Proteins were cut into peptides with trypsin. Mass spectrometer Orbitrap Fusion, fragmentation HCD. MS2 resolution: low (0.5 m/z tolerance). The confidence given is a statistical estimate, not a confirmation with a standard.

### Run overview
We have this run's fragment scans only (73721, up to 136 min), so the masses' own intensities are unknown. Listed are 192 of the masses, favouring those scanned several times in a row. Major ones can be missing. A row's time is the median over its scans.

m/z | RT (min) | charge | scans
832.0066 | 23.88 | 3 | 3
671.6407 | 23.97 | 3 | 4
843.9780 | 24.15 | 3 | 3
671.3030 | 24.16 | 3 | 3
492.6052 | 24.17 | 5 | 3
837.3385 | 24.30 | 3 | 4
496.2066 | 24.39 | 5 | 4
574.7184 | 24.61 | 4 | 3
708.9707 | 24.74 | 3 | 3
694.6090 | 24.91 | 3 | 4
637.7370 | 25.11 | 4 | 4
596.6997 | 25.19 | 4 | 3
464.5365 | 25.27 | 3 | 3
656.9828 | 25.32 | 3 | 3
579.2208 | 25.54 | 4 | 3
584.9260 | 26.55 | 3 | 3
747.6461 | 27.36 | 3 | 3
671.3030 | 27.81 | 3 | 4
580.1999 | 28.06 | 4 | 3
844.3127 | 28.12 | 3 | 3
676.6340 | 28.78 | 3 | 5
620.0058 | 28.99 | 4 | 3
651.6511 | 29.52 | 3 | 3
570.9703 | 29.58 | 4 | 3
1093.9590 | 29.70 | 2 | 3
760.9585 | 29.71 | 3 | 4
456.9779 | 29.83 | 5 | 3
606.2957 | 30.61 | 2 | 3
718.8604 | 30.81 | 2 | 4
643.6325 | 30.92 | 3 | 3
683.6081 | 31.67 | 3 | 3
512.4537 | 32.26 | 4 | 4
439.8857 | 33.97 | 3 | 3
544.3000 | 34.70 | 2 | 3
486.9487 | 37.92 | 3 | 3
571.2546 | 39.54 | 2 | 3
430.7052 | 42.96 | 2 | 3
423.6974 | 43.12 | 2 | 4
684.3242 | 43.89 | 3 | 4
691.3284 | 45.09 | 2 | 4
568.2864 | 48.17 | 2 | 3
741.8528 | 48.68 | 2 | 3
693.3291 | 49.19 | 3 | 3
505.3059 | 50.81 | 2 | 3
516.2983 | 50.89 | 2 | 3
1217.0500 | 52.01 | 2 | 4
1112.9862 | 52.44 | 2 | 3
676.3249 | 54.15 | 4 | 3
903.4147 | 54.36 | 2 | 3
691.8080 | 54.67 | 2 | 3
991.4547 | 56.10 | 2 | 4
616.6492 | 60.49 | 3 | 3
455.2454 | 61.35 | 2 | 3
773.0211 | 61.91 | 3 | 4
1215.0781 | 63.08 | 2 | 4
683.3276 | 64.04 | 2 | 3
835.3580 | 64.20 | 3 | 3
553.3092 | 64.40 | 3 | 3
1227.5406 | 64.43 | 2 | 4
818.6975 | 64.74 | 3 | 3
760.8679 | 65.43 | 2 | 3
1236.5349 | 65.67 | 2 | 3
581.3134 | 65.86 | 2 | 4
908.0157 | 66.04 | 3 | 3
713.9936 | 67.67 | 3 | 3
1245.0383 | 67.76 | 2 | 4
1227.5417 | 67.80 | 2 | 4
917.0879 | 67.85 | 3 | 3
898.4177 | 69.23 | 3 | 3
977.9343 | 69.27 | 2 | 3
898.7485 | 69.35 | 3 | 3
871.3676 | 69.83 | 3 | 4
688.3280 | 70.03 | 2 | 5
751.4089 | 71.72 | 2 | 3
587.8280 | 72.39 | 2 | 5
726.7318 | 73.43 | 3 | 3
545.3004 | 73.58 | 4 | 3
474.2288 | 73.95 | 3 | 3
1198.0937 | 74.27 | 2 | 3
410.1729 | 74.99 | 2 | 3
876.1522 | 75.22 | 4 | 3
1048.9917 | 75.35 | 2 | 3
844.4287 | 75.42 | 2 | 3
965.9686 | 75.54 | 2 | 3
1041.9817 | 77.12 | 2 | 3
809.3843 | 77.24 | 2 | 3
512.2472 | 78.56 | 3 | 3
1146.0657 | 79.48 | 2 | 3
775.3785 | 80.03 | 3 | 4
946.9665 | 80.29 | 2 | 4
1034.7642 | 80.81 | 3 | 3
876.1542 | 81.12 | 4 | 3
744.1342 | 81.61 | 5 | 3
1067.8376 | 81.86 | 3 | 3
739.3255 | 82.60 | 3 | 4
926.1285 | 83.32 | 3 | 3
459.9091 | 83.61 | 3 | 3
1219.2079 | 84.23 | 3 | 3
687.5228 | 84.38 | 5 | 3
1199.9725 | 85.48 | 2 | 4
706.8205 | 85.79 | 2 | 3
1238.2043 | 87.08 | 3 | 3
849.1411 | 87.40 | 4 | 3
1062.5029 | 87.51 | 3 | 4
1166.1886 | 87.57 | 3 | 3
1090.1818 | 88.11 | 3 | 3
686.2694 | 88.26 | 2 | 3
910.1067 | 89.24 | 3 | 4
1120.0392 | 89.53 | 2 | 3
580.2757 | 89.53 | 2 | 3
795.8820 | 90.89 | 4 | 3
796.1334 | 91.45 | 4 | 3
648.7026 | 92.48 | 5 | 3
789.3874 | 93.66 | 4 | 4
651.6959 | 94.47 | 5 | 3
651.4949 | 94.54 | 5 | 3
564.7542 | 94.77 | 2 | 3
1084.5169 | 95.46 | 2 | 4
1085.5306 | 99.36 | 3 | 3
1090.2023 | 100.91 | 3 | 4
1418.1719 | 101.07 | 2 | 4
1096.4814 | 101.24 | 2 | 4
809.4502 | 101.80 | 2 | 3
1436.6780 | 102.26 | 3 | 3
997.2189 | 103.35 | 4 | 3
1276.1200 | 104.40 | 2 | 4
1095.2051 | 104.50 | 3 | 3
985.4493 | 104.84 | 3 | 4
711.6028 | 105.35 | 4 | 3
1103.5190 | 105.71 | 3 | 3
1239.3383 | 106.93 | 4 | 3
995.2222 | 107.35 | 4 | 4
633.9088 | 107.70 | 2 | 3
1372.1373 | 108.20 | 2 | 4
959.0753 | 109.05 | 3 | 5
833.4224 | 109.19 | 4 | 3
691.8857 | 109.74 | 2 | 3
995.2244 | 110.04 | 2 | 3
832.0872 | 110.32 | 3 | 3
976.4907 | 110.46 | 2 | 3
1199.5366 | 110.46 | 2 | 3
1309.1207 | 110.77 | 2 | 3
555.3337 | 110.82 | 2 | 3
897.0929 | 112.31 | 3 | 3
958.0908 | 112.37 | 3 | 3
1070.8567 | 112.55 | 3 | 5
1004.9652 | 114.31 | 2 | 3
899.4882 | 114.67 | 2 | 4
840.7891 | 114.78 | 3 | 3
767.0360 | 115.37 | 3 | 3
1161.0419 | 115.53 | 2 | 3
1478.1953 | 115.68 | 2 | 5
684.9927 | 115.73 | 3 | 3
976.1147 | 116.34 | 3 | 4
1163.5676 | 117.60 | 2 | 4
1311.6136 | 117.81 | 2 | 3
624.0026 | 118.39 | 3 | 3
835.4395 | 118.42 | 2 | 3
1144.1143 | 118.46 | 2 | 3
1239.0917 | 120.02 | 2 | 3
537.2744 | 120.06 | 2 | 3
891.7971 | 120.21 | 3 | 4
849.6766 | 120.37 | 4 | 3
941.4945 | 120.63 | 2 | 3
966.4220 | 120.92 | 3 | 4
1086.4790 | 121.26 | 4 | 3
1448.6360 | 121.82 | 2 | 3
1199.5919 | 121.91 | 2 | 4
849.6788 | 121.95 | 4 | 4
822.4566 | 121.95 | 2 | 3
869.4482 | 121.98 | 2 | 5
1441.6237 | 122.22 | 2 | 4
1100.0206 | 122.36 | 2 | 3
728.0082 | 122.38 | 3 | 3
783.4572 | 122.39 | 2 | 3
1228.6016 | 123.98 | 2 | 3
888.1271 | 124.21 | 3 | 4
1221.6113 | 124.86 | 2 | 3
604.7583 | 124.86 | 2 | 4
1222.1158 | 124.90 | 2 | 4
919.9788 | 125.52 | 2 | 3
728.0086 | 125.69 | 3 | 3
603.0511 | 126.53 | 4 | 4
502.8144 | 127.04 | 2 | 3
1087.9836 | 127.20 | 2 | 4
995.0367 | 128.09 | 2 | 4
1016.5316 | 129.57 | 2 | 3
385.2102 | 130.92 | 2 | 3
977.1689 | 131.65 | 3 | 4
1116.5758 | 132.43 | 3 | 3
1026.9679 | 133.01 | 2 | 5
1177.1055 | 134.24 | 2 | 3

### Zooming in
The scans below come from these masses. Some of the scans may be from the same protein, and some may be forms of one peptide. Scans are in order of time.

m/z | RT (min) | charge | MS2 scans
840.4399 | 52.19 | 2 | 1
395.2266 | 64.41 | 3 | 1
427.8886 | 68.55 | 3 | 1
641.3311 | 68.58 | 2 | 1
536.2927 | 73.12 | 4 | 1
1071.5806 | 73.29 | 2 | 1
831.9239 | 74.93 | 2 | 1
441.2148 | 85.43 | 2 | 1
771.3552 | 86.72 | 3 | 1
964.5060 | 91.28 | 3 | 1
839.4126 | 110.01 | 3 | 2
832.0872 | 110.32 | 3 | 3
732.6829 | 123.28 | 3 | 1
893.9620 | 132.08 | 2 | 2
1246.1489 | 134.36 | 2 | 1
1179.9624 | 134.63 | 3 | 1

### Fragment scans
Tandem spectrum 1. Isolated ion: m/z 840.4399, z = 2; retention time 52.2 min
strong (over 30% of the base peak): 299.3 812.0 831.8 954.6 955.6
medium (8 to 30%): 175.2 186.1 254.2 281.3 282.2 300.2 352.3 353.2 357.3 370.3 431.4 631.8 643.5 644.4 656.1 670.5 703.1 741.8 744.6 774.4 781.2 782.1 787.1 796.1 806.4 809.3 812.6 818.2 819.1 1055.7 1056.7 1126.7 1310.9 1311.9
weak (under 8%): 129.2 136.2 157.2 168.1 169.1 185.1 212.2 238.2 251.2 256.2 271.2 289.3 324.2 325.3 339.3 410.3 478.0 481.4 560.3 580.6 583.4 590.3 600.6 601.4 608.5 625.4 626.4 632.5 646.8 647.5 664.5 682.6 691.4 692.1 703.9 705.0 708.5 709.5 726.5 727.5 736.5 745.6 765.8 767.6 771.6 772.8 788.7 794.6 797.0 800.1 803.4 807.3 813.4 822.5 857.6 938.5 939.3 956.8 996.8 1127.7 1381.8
Sequence: QGIAPSATPITPDQQR, high, 99%
Annotation: [(175.2, "y1"), (431.4, "y3"), (643.5, "y5"), (744.6, "y6"), (857.6, "y7"), (954.6, "y8"), (478.0, "y8^2+"), (1055.7, "y9"), (1126.7, "y10"), (1310.9, "y12"), (656.1, "y12^2+"), (1381.8, "y13"), (186.1, "b2"), (299.3, "b3"), (370.3, "b4"), (157.2, "y1-18"), (168.1, "b2-18"), (281.3, "b3-18"), (282.2, "b3-17"), (352.3, "b4-18"), (608.5, "b7-17"), (708.5, "b8-18"), (271.2, "a3"), (831.8, "precursor-18^2+"), (644.4, "y5 isotope"), (745.6, "y6 isotope"), (955.6, "y8 isotope"), (1056.7, "y9 isotope"), (1127.7, "y10 isotope"), (1311.9, "y12 isotope")]

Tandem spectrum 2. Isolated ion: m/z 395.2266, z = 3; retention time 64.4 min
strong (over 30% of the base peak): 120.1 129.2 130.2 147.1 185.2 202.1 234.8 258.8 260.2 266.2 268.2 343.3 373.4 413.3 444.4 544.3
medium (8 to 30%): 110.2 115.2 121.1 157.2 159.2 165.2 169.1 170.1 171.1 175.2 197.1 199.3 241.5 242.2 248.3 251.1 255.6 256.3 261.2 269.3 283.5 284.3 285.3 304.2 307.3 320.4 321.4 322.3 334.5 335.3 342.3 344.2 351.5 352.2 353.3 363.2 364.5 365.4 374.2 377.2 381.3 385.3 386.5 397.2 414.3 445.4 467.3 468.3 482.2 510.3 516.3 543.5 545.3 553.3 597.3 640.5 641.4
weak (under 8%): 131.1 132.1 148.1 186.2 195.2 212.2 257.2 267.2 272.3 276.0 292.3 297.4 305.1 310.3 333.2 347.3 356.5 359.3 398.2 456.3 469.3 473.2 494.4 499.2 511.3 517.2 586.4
Sequence: AGHFMPVALLK, high, 99%
Annotation: [(147.1, "y1"), (260.2, "y2"), (373.4, "y3"), (444.4, "y4"), (543.5, "y5"), (272.3, "y5^2+"), (640.5, "y6"), (129.2, "b2"), (266.2, "b3"), (413.3, "b4"), (544.3, "b5"), (641.4, "b6"), (242.2, "y2-18"), (110.2, "H immonium"), (120.1, "F immonium"), (414.3, "b4 isotope"), (445.4, "y4 isotope"), (545.3, "b5 isotope")]

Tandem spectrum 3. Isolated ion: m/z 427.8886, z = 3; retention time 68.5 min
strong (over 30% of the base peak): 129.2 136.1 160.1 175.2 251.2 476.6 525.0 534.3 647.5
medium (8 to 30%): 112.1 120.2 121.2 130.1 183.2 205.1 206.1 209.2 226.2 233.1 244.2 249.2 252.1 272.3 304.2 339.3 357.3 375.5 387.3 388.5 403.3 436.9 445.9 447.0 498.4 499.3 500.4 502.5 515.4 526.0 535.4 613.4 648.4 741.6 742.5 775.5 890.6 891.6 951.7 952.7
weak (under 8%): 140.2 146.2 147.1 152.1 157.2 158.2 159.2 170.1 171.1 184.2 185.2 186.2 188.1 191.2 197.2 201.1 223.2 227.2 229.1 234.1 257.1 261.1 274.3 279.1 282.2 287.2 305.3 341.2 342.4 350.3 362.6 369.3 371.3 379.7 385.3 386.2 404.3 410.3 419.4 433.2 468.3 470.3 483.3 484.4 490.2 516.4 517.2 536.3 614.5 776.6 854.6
Sequence: DYIDKLMVER, high, 99%
Annotation: [(175.2, "y1"), (304.2, "y2"), (403.3, "y3"), (534.3, "y4"), (647.5, "y5"), (775.5, "y6"), (388.5, "y6^2+"), (890.6, "y7"), (445.9, "y7^2+"), (502.5, "y8^2+"), (279.1, "b2"), (157.2, "y1-18"), (158.2, "y1-17"), (287.2, "y2-17"), (385.3, "y3-18"), (261.1, "b2-18"), (251.2, "a2"), (136.1, "Y immonium"), (404.3, "y3 isotope"), (535.4, "y4 isotope"), (648.4, "y5 isotope"), (776.6, "y6 isotope"), (891.6, "y7 isotope")]

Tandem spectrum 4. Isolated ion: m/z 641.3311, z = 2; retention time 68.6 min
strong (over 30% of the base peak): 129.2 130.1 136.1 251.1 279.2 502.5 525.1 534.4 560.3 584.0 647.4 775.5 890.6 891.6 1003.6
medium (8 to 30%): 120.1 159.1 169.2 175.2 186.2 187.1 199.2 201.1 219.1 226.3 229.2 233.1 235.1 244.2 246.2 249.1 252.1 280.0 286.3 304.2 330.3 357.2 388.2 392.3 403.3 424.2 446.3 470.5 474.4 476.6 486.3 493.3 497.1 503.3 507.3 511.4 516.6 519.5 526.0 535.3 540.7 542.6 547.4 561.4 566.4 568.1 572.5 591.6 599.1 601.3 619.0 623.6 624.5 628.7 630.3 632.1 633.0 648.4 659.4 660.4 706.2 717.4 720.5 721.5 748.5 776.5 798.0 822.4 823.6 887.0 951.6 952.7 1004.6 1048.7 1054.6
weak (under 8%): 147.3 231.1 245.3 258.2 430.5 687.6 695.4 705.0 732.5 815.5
The same neutral mass as scan 3, in a different charge state and at about the same time. The peaks in common include that scan's y1, y2, y3, y4, y5, y6, y7 and y8^2+.
Sequence: DYIDKLMVER, high, 99%
Annotation: [(175.2, "y1"), (304.2, "y2"), (403.3, "y3"), (534.4, "y4"), (647.4, "y5"), (775.5, "y6"), (890.6, "y7"), (1003.6, "y8"), (502.5, "y8^2+"), (584.0, "y9^2+"), (279.2, "b2"), (392.3, "b3"), (507.3, "b4"), (748.5, "b6"), (251.1, "a2"), (136.1, "Y immonium"), (535.3, "y4 isotope"), (648.4, "y5 isotope"), (776.5, "y6 isotope"), (891.6, "y7 isotope"), (1004.6, "y8 isotope")]

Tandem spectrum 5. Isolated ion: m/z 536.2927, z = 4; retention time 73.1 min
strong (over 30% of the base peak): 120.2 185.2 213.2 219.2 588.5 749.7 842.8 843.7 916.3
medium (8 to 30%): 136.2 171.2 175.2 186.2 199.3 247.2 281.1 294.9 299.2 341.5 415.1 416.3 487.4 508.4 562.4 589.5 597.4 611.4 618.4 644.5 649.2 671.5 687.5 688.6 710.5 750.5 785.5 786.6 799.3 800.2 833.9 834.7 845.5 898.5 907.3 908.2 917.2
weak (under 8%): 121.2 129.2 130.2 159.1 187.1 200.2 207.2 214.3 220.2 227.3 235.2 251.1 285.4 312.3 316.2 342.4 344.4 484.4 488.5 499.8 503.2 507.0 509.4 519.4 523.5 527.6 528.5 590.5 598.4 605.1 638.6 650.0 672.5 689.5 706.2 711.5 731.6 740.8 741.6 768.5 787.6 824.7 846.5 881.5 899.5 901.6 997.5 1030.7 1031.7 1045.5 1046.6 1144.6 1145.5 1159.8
Sequence: IVVFSVSNHEEDVVTALKR, high, 99%
Annotation: [(175.2, "y1"), (416.3, "y3"), (487.4, "y4"), (588.5, "y5"), (294.9, "y5^2+"), (687.5, "y6"), (786.6, "y7"), (901.6, "y8"), (1030.7, "y9"), (1159.8, "y10"), (649.2, "y11^2+"), (749.7, "y13^2+"), (799.3, "y14^2+"), (842.8, "y15^2+"), (562.4, "y15^3+"), (916.3, "y16^2+"), (611.4, "y16^3+"), (213.2, "b2"), (312.3, "b3"), (185.2, "a2"), (120.2, "F immonium"), (488.5, "y4 isotope"), (589.5, "y5 isotope"), (787.6, "y7 isotope"), (1031.7, "y9 isotope")]

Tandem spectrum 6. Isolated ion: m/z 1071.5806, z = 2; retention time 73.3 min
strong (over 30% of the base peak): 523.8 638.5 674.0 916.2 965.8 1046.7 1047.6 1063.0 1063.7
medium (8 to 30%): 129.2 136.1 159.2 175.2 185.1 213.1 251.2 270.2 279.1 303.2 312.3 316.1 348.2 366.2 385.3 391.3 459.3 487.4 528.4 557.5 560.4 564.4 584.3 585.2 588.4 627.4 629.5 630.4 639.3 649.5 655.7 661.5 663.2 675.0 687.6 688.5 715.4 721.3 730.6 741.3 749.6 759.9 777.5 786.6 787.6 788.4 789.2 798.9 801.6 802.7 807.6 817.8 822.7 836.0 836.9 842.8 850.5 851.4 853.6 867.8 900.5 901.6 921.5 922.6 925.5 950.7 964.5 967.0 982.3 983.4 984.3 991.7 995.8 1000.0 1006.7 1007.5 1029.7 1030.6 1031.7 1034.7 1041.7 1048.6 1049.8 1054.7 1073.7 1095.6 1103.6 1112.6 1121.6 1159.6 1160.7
The same neutral mass as scan 5, at another charge and at about the same time. Shared peaks include scan 5's y5, y6, y7, y8, y9, y10, y13^2+ and y16^2+.
Sequence: IVVFSVSNHEEDVVTALKR, high, 99%
Annotation: [(175.2, "y1"), (303.2, "y2"), (487.4, "y4"), (588.4, "y5"), (687.6, "y6"), (786.6, "y7"), (901.6, "y8"), (1030.6, "y9"), (1159.6, "y10"), (749.6, "y13^2+"), (916.2, "y16^2+"), (965.8, "y17^2+"), (213.1, "b2"), (312.3, "b3"), (459.3, "b4"), (1112.6, "b10"), (528.4, "b5-18"), (627.4, "b6-18"), (185.1, "a2"), (1063.0, "precursor-18^2+"), (688.5, "y6 isotope"), (1031.7, "y9 isotope"), (1160.7, "y10 isotope")]

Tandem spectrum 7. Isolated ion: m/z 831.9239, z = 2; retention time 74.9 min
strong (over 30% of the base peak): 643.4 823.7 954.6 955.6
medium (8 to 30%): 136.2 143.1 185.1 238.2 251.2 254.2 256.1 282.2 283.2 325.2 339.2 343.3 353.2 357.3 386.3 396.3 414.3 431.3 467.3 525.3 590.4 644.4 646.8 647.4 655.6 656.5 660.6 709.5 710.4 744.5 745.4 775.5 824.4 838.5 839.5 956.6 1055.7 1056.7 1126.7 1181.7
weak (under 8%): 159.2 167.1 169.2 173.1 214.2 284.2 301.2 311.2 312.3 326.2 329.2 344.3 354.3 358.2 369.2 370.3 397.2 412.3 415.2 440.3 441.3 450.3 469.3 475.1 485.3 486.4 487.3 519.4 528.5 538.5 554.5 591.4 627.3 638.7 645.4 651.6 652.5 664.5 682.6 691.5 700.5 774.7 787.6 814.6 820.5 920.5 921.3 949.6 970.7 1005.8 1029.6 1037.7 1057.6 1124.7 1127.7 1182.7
Against scan 1, the neutral mass is about 17.03 Da lighter. The peaks in common include that scan's y3, y5, y6, y8, y9 and y10. Moved by the same mass: scan 1's b2 to 169.2, b3 to 282.2, b4 to 353.2.
Sequence: (-17.03)-QGIAPSATPITPDQQR, high, 99%
Annotation: [(431.3, "y3"), (643.4, "y5"), (744.5, "y6"), (954.6, "y8"), (1055.7, "y9"), (1126.7, "y10"), (169.2, "b2"), (282.2, "b3"), (353.2, "b4"), (450.3, "b5"), (709.5, "b8"), (414.3, "y3-17"), (1037.7, "y9-18"), (590.4, "b7-18"), (254.2, "a3"), (325.2, "a4"), (354.3, "b4 isotope"), (644.4, "y5 isotope"), (745.4, "y6 isotope"), (955.6, "y8 isotope"), (1056.7, "y9 isotope"), (1127.7, "y10 isotope")]

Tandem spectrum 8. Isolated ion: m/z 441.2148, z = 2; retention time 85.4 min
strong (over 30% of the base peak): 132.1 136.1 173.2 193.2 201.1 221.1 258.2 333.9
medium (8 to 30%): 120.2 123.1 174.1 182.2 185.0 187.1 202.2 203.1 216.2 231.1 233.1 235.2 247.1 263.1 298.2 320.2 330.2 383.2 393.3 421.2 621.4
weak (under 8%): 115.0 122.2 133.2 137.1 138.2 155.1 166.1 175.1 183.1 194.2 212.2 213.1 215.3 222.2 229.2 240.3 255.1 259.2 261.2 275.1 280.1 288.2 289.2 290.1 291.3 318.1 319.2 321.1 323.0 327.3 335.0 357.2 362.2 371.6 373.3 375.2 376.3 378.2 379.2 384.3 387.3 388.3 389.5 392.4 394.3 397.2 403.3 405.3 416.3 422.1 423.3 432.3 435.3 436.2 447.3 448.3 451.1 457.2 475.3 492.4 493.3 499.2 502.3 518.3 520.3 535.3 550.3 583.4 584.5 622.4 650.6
Sequence: SLGYVDDL, high, 98%
Annotation: [(132.1, "y1"), (247.1, "y2"), (362.2, "y3"), (201.1, "b2"), (258.2, "b3"), (421.2, "b4"), (520.3, "b5"), (502.3, "b5-18"), (173.2, "a2"), (393.3, "a4"), (136.1, "Y immonium")]

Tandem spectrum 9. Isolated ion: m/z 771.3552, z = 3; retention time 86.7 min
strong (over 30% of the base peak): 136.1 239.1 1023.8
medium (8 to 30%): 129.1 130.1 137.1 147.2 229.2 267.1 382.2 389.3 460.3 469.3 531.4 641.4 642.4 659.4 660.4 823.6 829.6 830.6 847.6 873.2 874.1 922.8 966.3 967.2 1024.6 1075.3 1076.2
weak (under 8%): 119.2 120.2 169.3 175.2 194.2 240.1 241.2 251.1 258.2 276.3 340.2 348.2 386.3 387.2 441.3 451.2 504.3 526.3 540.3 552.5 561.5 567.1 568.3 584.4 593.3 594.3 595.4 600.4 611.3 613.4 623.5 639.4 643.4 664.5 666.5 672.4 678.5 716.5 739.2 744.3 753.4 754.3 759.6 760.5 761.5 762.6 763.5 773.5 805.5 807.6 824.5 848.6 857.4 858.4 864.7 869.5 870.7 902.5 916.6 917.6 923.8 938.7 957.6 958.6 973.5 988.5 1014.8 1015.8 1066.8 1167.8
Sequence: YCDSVVCHIN[+0.9840]GYQGIQAALEK, medium, 80% / YCDSVVCHINGYQ[+0.9840]GIQAALEK, very low, 10%
The doubt is over which residue is modified.
Annotation, taking the likeliest candidate: [(147.2, "y1"), (276.3, "y2"), (389.3, "y3"), (460.3, "y4"), (531.4, "y5"), (659.4, "y6"), (829.6, "y8"), (957.6, "y9"), (823.6, "y15^2+"), (873.2, "y16^2+"), (922.8, "y17^2+"), (966.3, "y18^2+"), (1023.8, "y19^2+"), (1075.3, "y20^2+"), (267.1, "b2"), (382.2, "b3"), (469.3, "b4"), (129.1, "y1-18"), (641.4, "y6-18"), (451.2, "b4-18"), (239.1, "a2"), (136.1, "Y immonium"), (660.4, "y6 isotope"), (830.6, "y8 isotope")]

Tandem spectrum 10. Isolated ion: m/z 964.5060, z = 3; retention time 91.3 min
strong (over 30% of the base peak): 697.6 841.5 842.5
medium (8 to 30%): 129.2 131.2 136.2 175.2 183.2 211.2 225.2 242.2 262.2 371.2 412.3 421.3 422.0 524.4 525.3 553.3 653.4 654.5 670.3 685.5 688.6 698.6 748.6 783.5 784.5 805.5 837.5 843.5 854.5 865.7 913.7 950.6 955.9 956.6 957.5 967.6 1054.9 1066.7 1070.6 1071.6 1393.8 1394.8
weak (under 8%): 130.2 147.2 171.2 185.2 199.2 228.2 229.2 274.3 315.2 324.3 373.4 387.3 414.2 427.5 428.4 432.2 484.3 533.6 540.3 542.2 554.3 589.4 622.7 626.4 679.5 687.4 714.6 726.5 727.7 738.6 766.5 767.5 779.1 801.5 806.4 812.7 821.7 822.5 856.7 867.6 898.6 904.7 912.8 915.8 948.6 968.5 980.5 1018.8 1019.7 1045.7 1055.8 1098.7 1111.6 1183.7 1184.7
Sequence: LQEGQNIALVSDAGTPLIN(+0.98)DPGYHLVR, low, 50% / LQEGQNIALVSDAGTPLINDPGYHLVR with an M+1 precursor, low, 40%
The 1 Da shift has two readings: isotope or deamidation.
Annotation, taking the likeliest candidate: [(175.2, "y1"), (274.3, "y2"), (387.3, "y3"), (524.4, "y4"), (687.4, "y5"), (841.5, "y7"), (421.3, "y7^2+"), (956.6, "y8"), (1071.6, "y9"), (1394.8, "y12"), (748.6, "y13^2+"), (812.7, "y15^2+"), (913.7, "y17^2+"), (1111.6, "y21^2+"), (242.2, "b2"), (371.2, "b3"), (670.3, "b6"), (783.5, "b7"), (854.5, "b8"), (967.6, "b9"), (1066.7, "b10"), (726.5, "y6-18"), (225.2, "b2-17"), (653.4, "b6-17"), (766.5, "b7-17"), (837.5, "b8-17"), (950.6, "b9-17"), (697.6, "y12^2+ or y20-18^3+"), (136.2, "Y immonium"), (842.5, "y7 isotope"), (957.5, "y8 isotope")]

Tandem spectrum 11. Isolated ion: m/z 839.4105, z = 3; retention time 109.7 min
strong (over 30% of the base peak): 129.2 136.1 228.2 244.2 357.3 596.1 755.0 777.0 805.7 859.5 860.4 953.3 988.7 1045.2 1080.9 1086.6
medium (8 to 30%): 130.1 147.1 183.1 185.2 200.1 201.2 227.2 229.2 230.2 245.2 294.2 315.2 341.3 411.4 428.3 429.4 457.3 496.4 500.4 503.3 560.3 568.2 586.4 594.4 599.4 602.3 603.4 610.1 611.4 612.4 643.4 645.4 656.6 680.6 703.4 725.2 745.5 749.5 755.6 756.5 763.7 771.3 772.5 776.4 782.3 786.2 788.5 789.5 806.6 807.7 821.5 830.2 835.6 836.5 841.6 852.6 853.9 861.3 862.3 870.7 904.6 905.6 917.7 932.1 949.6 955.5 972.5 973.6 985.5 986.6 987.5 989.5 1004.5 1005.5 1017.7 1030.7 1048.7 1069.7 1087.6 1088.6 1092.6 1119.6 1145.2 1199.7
Sequence: LNEALAAQGDNVVINLASDEYFK with a sodium ion in place of a proton (+21.982 Da) (unlocalised), fairly high, 90%
Annotation: [(147.1, "y1"), (294.2, "y2"), (457.3, "y3"), (586.4, "y4"), (788.5, "y6"), (859.5, "y7"), (972.5, "y8"), (1086.6, "y9"), (1199.7, "y10"), (917.7, "y16^2+"), (953.3, "y17^2+"), (988.7, "y18^2+"), (1045.2, "y19^2+"), (1080.9, "y20^2+"), (1145.2, "y21^2+"), (228.2, "b2"), (357.3, "b3"), (428.3, "b4"), (1005.5, "b10"), (1119.6, "b11"), (560.3, "b11^2+"), (610.1, "b12^2+"), (1030.7, "b20^2+"), (129.2, "y1-18"), (955.5, "y8-17"), (594.4, "b6-18"), (136.1, "Y immonium"), (789.5, "y6 isotope"), (860.4, "y7 isotope"), (973.6, "y8 isotope"), (1087.6, "y9 isotope")]

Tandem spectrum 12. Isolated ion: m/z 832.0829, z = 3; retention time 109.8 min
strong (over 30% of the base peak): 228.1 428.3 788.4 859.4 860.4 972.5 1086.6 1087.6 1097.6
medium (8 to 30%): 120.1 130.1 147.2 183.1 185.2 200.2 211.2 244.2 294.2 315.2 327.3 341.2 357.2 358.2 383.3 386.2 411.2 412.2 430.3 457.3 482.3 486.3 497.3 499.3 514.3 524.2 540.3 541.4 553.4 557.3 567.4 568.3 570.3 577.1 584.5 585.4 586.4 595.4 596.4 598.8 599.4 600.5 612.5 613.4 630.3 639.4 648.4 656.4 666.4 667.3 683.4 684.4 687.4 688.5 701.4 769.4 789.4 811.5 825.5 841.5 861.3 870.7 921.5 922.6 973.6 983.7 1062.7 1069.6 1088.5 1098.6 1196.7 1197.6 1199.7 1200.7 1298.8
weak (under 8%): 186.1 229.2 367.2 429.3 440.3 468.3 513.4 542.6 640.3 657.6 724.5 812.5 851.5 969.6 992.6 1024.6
Against scan 11, the neutral mass is about 21.98 Da lighter. Recurring here: scan 11's y2, y3, y4, y6, y7, y8, y9 and y10. Shifted by that mass: scan 11's b10 to 983.7, b11 to 1097.6.
Sequence: LNEALAAQGDNVVINLASDEYFK, high, 99%
Annotation: [(147.2, "y1"), (294.2, "y2"), (457.3, "y3"), (586.4, "y4"), (701.4, "y5"), (788.4, "y6"), (859.4, "y7"), (430.3, "y7^2+"), (972.5, "y8"), (1086.6, "y9"), (1199.7, "y10"), (1298.8, "y11"), (228.1, "b2"), (357.2, "b3"), (428.3, "b4"), (541.4, "b5"), (612.5, "b6"), (811.5, "b8"), (983.7, "b10"), (1097.6, "b11"), (1196.7, "b12"), (648.4, "b13^2+"), (130.1, "y1-17"), (440.3, "y3-17"), (568.3, "y4-18"), (841.5, "y7-18"), (211.2, "b2-17"), (411.2, "b4-17"), (595.4, "b6-17"), (666.4, "b7-17"), (851.5, "b9-17"), (200.2, "a2"), (513.4, "a5"), (683.4, "b7 or y5-18"), (1069.6, "y20^2+ or y9-17"), (120.1, "F immonium"), (429.3, "b4 isotope"), (613.4, "b6 isotope"), (667.3, "b7-17 isotope"), (789.4, "y6 isotope"), (812.5, "b8 isotope"), (860.4, "y7 isotope"), (973.6, "y8 isotope"), (1087.6, "y9 isotope"), (1098.6, "b11 isotope"), (1197.6, "b12 isotope"), (1200.7, "y10 isotope")]

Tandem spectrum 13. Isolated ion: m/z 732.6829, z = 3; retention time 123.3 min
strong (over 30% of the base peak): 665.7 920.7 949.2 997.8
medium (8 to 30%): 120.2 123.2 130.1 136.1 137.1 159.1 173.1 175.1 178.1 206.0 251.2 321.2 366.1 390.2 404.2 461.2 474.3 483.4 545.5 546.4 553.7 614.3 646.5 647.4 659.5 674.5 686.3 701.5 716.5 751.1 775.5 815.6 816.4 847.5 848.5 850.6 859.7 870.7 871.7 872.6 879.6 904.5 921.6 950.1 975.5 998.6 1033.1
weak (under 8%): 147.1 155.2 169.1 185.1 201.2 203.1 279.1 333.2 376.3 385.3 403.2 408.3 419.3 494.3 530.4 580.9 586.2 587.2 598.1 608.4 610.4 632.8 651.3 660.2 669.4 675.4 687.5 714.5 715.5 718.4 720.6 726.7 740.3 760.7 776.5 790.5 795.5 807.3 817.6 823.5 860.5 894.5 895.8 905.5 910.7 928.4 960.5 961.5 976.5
Sequence: MAPGPLEVAWFAEETAAVER + a sodium ion in place of a proton (+21.982 Da) (site open), fairly high, 90%
Annotation: [(175.1, "y1"), (403.2, "y3"), (474.3, "y4"), (545.5, "y5"), (646.5, "y6"), (775.5, "y7"), (904.5, "y8"), (975.5, "y9"), (815.6, "y14^2+"), (920.7, "y16^2+"), (949.2, "y17^2+"), (997.8, "y18^2+"), (1033.1, "y19^2+"), (203.1, "b2"), (718.4, "b7"), (385.3, "y3-18"), (185.1, "b2-18"), (120.2, "F immonium"), (159.1, "W immonium"), (647.4, "y6 isotope"), (776.5, "y7 isotope"), (905.5, "y8 isotope"), (976.5, "y9 isotope")]

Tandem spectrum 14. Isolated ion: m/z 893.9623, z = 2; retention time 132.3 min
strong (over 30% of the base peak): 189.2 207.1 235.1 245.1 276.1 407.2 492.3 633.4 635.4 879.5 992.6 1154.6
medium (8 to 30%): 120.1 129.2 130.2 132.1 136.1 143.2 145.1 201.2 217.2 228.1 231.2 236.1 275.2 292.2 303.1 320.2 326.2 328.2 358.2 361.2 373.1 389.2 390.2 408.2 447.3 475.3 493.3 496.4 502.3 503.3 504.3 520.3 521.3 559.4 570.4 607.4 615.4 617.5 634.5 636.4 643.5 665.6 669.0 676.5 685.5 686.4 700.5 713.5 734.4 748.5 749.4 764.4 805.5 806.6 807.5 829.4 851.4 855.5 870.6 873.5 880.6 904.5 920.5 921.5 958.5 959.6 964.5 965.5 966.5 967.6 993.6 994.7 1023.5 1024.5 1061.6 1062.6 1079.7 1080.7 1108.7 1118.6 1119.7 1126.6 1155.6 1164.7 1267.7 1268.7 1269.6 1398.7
Sequence: SFGDIPLVHGMPFISGI, high, 99%
Annotation: [(132.1, "y1"), (189.2, "y2"), (276.1, "y3"), (633.4, "y6"), (764.4, "y7"), (958.5, "y9"), (1267.7, "y12"), (748.5, "y14^2+"), (235.1, "b2"), (292.2, "b3"), (407.2, "b4"), (520.3, "b5"), (829.4, "b8"), (966.5, "b9"), (1023.5, "b10"), (1154.6, "b11"), (1398.7, "b13"), (615.4, "y6-18"), (217.2, "b2-18"), (502.3, "b5-18"), (207.1, "a2"), (492.3, "a5"), (389.2, "b4-18 or y4"), (120.1, "F immonium"), (408.2, "b4 isotope"), (959.6, "y9 isotope"), (1024.5, "b10 isotope"), (1155.6, "b11 isotope")]

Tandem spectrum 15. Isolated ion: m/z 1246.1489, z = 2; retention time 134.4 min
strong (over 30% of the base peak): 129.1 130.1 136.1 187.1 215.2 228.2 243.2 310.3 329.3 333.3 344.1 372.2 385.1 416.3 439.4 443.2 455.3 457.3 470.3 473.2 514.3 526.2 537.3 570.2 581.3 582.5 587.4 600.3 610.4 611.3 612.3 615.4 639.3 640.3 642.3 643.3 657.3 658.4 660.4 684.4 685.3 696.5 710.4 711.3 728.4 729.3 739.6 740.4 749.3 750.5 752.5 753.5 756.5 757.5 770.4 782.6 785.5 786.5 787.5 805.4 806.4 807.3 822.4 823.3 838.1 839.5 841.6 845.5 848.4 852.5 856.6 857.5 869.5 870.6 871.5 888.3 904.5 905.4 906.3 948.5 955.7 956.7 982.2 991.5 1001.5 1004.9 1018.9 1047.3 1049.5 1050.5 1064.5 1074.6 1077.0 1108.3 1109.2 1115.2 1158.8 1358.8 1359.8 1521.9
Sequence: AITIEELAQYPLVTYTFGFTGR with an M+1 precursor, high, 98%
Annotation: [(333.3, "y3"), (537.3, "y5"), (684.4, "y6"), (785.5, "y7"), (948.5, "y8"), (1049.5, "y9"), (1358.8, "y12"), (1521.9, "y13"), (657.3, "b6"), (770.4, "b7"), (639.3, "b6-18"), (136.1, "Y immonium"), (640.3, "b6-18 isotope"), (658.4, "b6 isotope"), (786.5, "y7 isotope"), (1050.5, "y9 isotope"), (1359.8, "y12 isotope")]

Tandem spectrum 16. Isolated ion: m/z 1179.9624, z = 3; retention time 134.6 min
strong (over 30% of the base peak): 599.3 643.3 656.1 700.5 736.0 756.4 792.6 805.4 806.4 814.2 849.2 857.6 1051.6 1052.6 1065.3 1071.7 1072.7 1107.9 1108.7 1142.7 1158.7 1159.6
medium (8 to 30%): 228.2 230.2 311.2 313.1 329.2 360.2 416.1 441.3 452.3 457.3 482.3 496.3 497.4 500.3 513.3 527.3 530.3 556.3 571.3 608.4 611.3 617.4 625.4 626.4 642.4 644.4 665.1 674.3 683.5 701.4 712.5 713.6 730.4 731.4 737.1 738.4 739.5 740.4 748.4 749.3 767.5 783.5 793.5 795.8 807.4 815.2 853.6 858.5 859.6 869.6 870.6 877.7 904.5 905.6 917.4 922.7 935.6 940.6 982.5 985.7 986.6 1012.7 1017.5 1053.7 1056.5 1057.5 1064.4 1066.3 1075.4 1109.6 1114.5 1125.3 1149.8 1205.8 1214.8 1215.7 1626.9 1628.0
Sequence: LGTEVVSDQQGTIAALLGASPGASTAAPIMLN(+0.98)LLEK, low, 55% / none of these, low, 45%
Annotation: [(617.4, "y5"), (730.4, "y6"), (1071.7, "y9"), (1142.7, "y10"), (1626.9, "y16"), (814.2, "y16^2+"), (857.6, "y17^2+"), (500.3, "b5"), (599.3, "b6"), (1114.5, "b11"), (1215.7, "b12"), (700.5, "b14^2+"), (792.6, "b16^2+"), (877.7, "b18^2+"), (712.5, "y6-18"), (482.3, "b5-18"), (783.5, "b8-18"), (1072.7, "y9 isotope"), (1628.0, "y16 isotope")]

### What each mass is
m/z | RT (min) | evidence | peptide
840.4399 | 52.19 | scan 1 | QGIAPSATPITPDQQR
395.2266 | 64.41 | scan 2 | AGHFMPVALLK
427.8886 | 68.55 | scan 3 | DYIDKLMVER
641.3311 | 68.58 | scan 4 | DYIDKLMVER
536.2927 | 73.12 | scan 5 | IVVFSVSNHEEDVVTALKR
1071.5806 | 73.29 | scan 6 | IVVFSVSNHEEDVVTALKR
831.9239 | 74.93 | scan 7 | (-17.03)-QGIAPSATPITPDQQR
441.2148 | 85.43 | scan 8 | SLGYVDDL
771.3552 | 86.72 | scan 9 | YCDSVVCHIN[+0.9840]GYQGIQAALEK (site uncertain)
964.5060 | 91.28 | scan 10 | LQEGQNIALVSDAGTPLIN(+0.98)DPGYHLVR (uncertain)
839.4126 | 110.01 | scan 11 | LNEALAAQGDNVVINLASDEYFK plus a sodium ion in place of a proton (+21.982 Da), site not determined
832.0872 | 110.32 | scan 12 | LNEALAAQGDNVVINLASDEYFK
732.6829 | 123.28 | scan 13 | MAPGPLEVAWFAEETAAVER with a sodium ion in place of a proton (+21.982 Da); the site is not settled
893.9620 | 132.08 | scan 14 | SFGDIPLVHGMPFISGI
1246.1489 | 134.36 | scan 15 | AITIEELAQYPLVTYTFGFTGR with an M+1 precursor
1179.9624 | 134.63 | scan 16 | LGTEVVSDQQGTIAALLGASPGASTAAPIMLN(+0.98)LLEK (uncertain)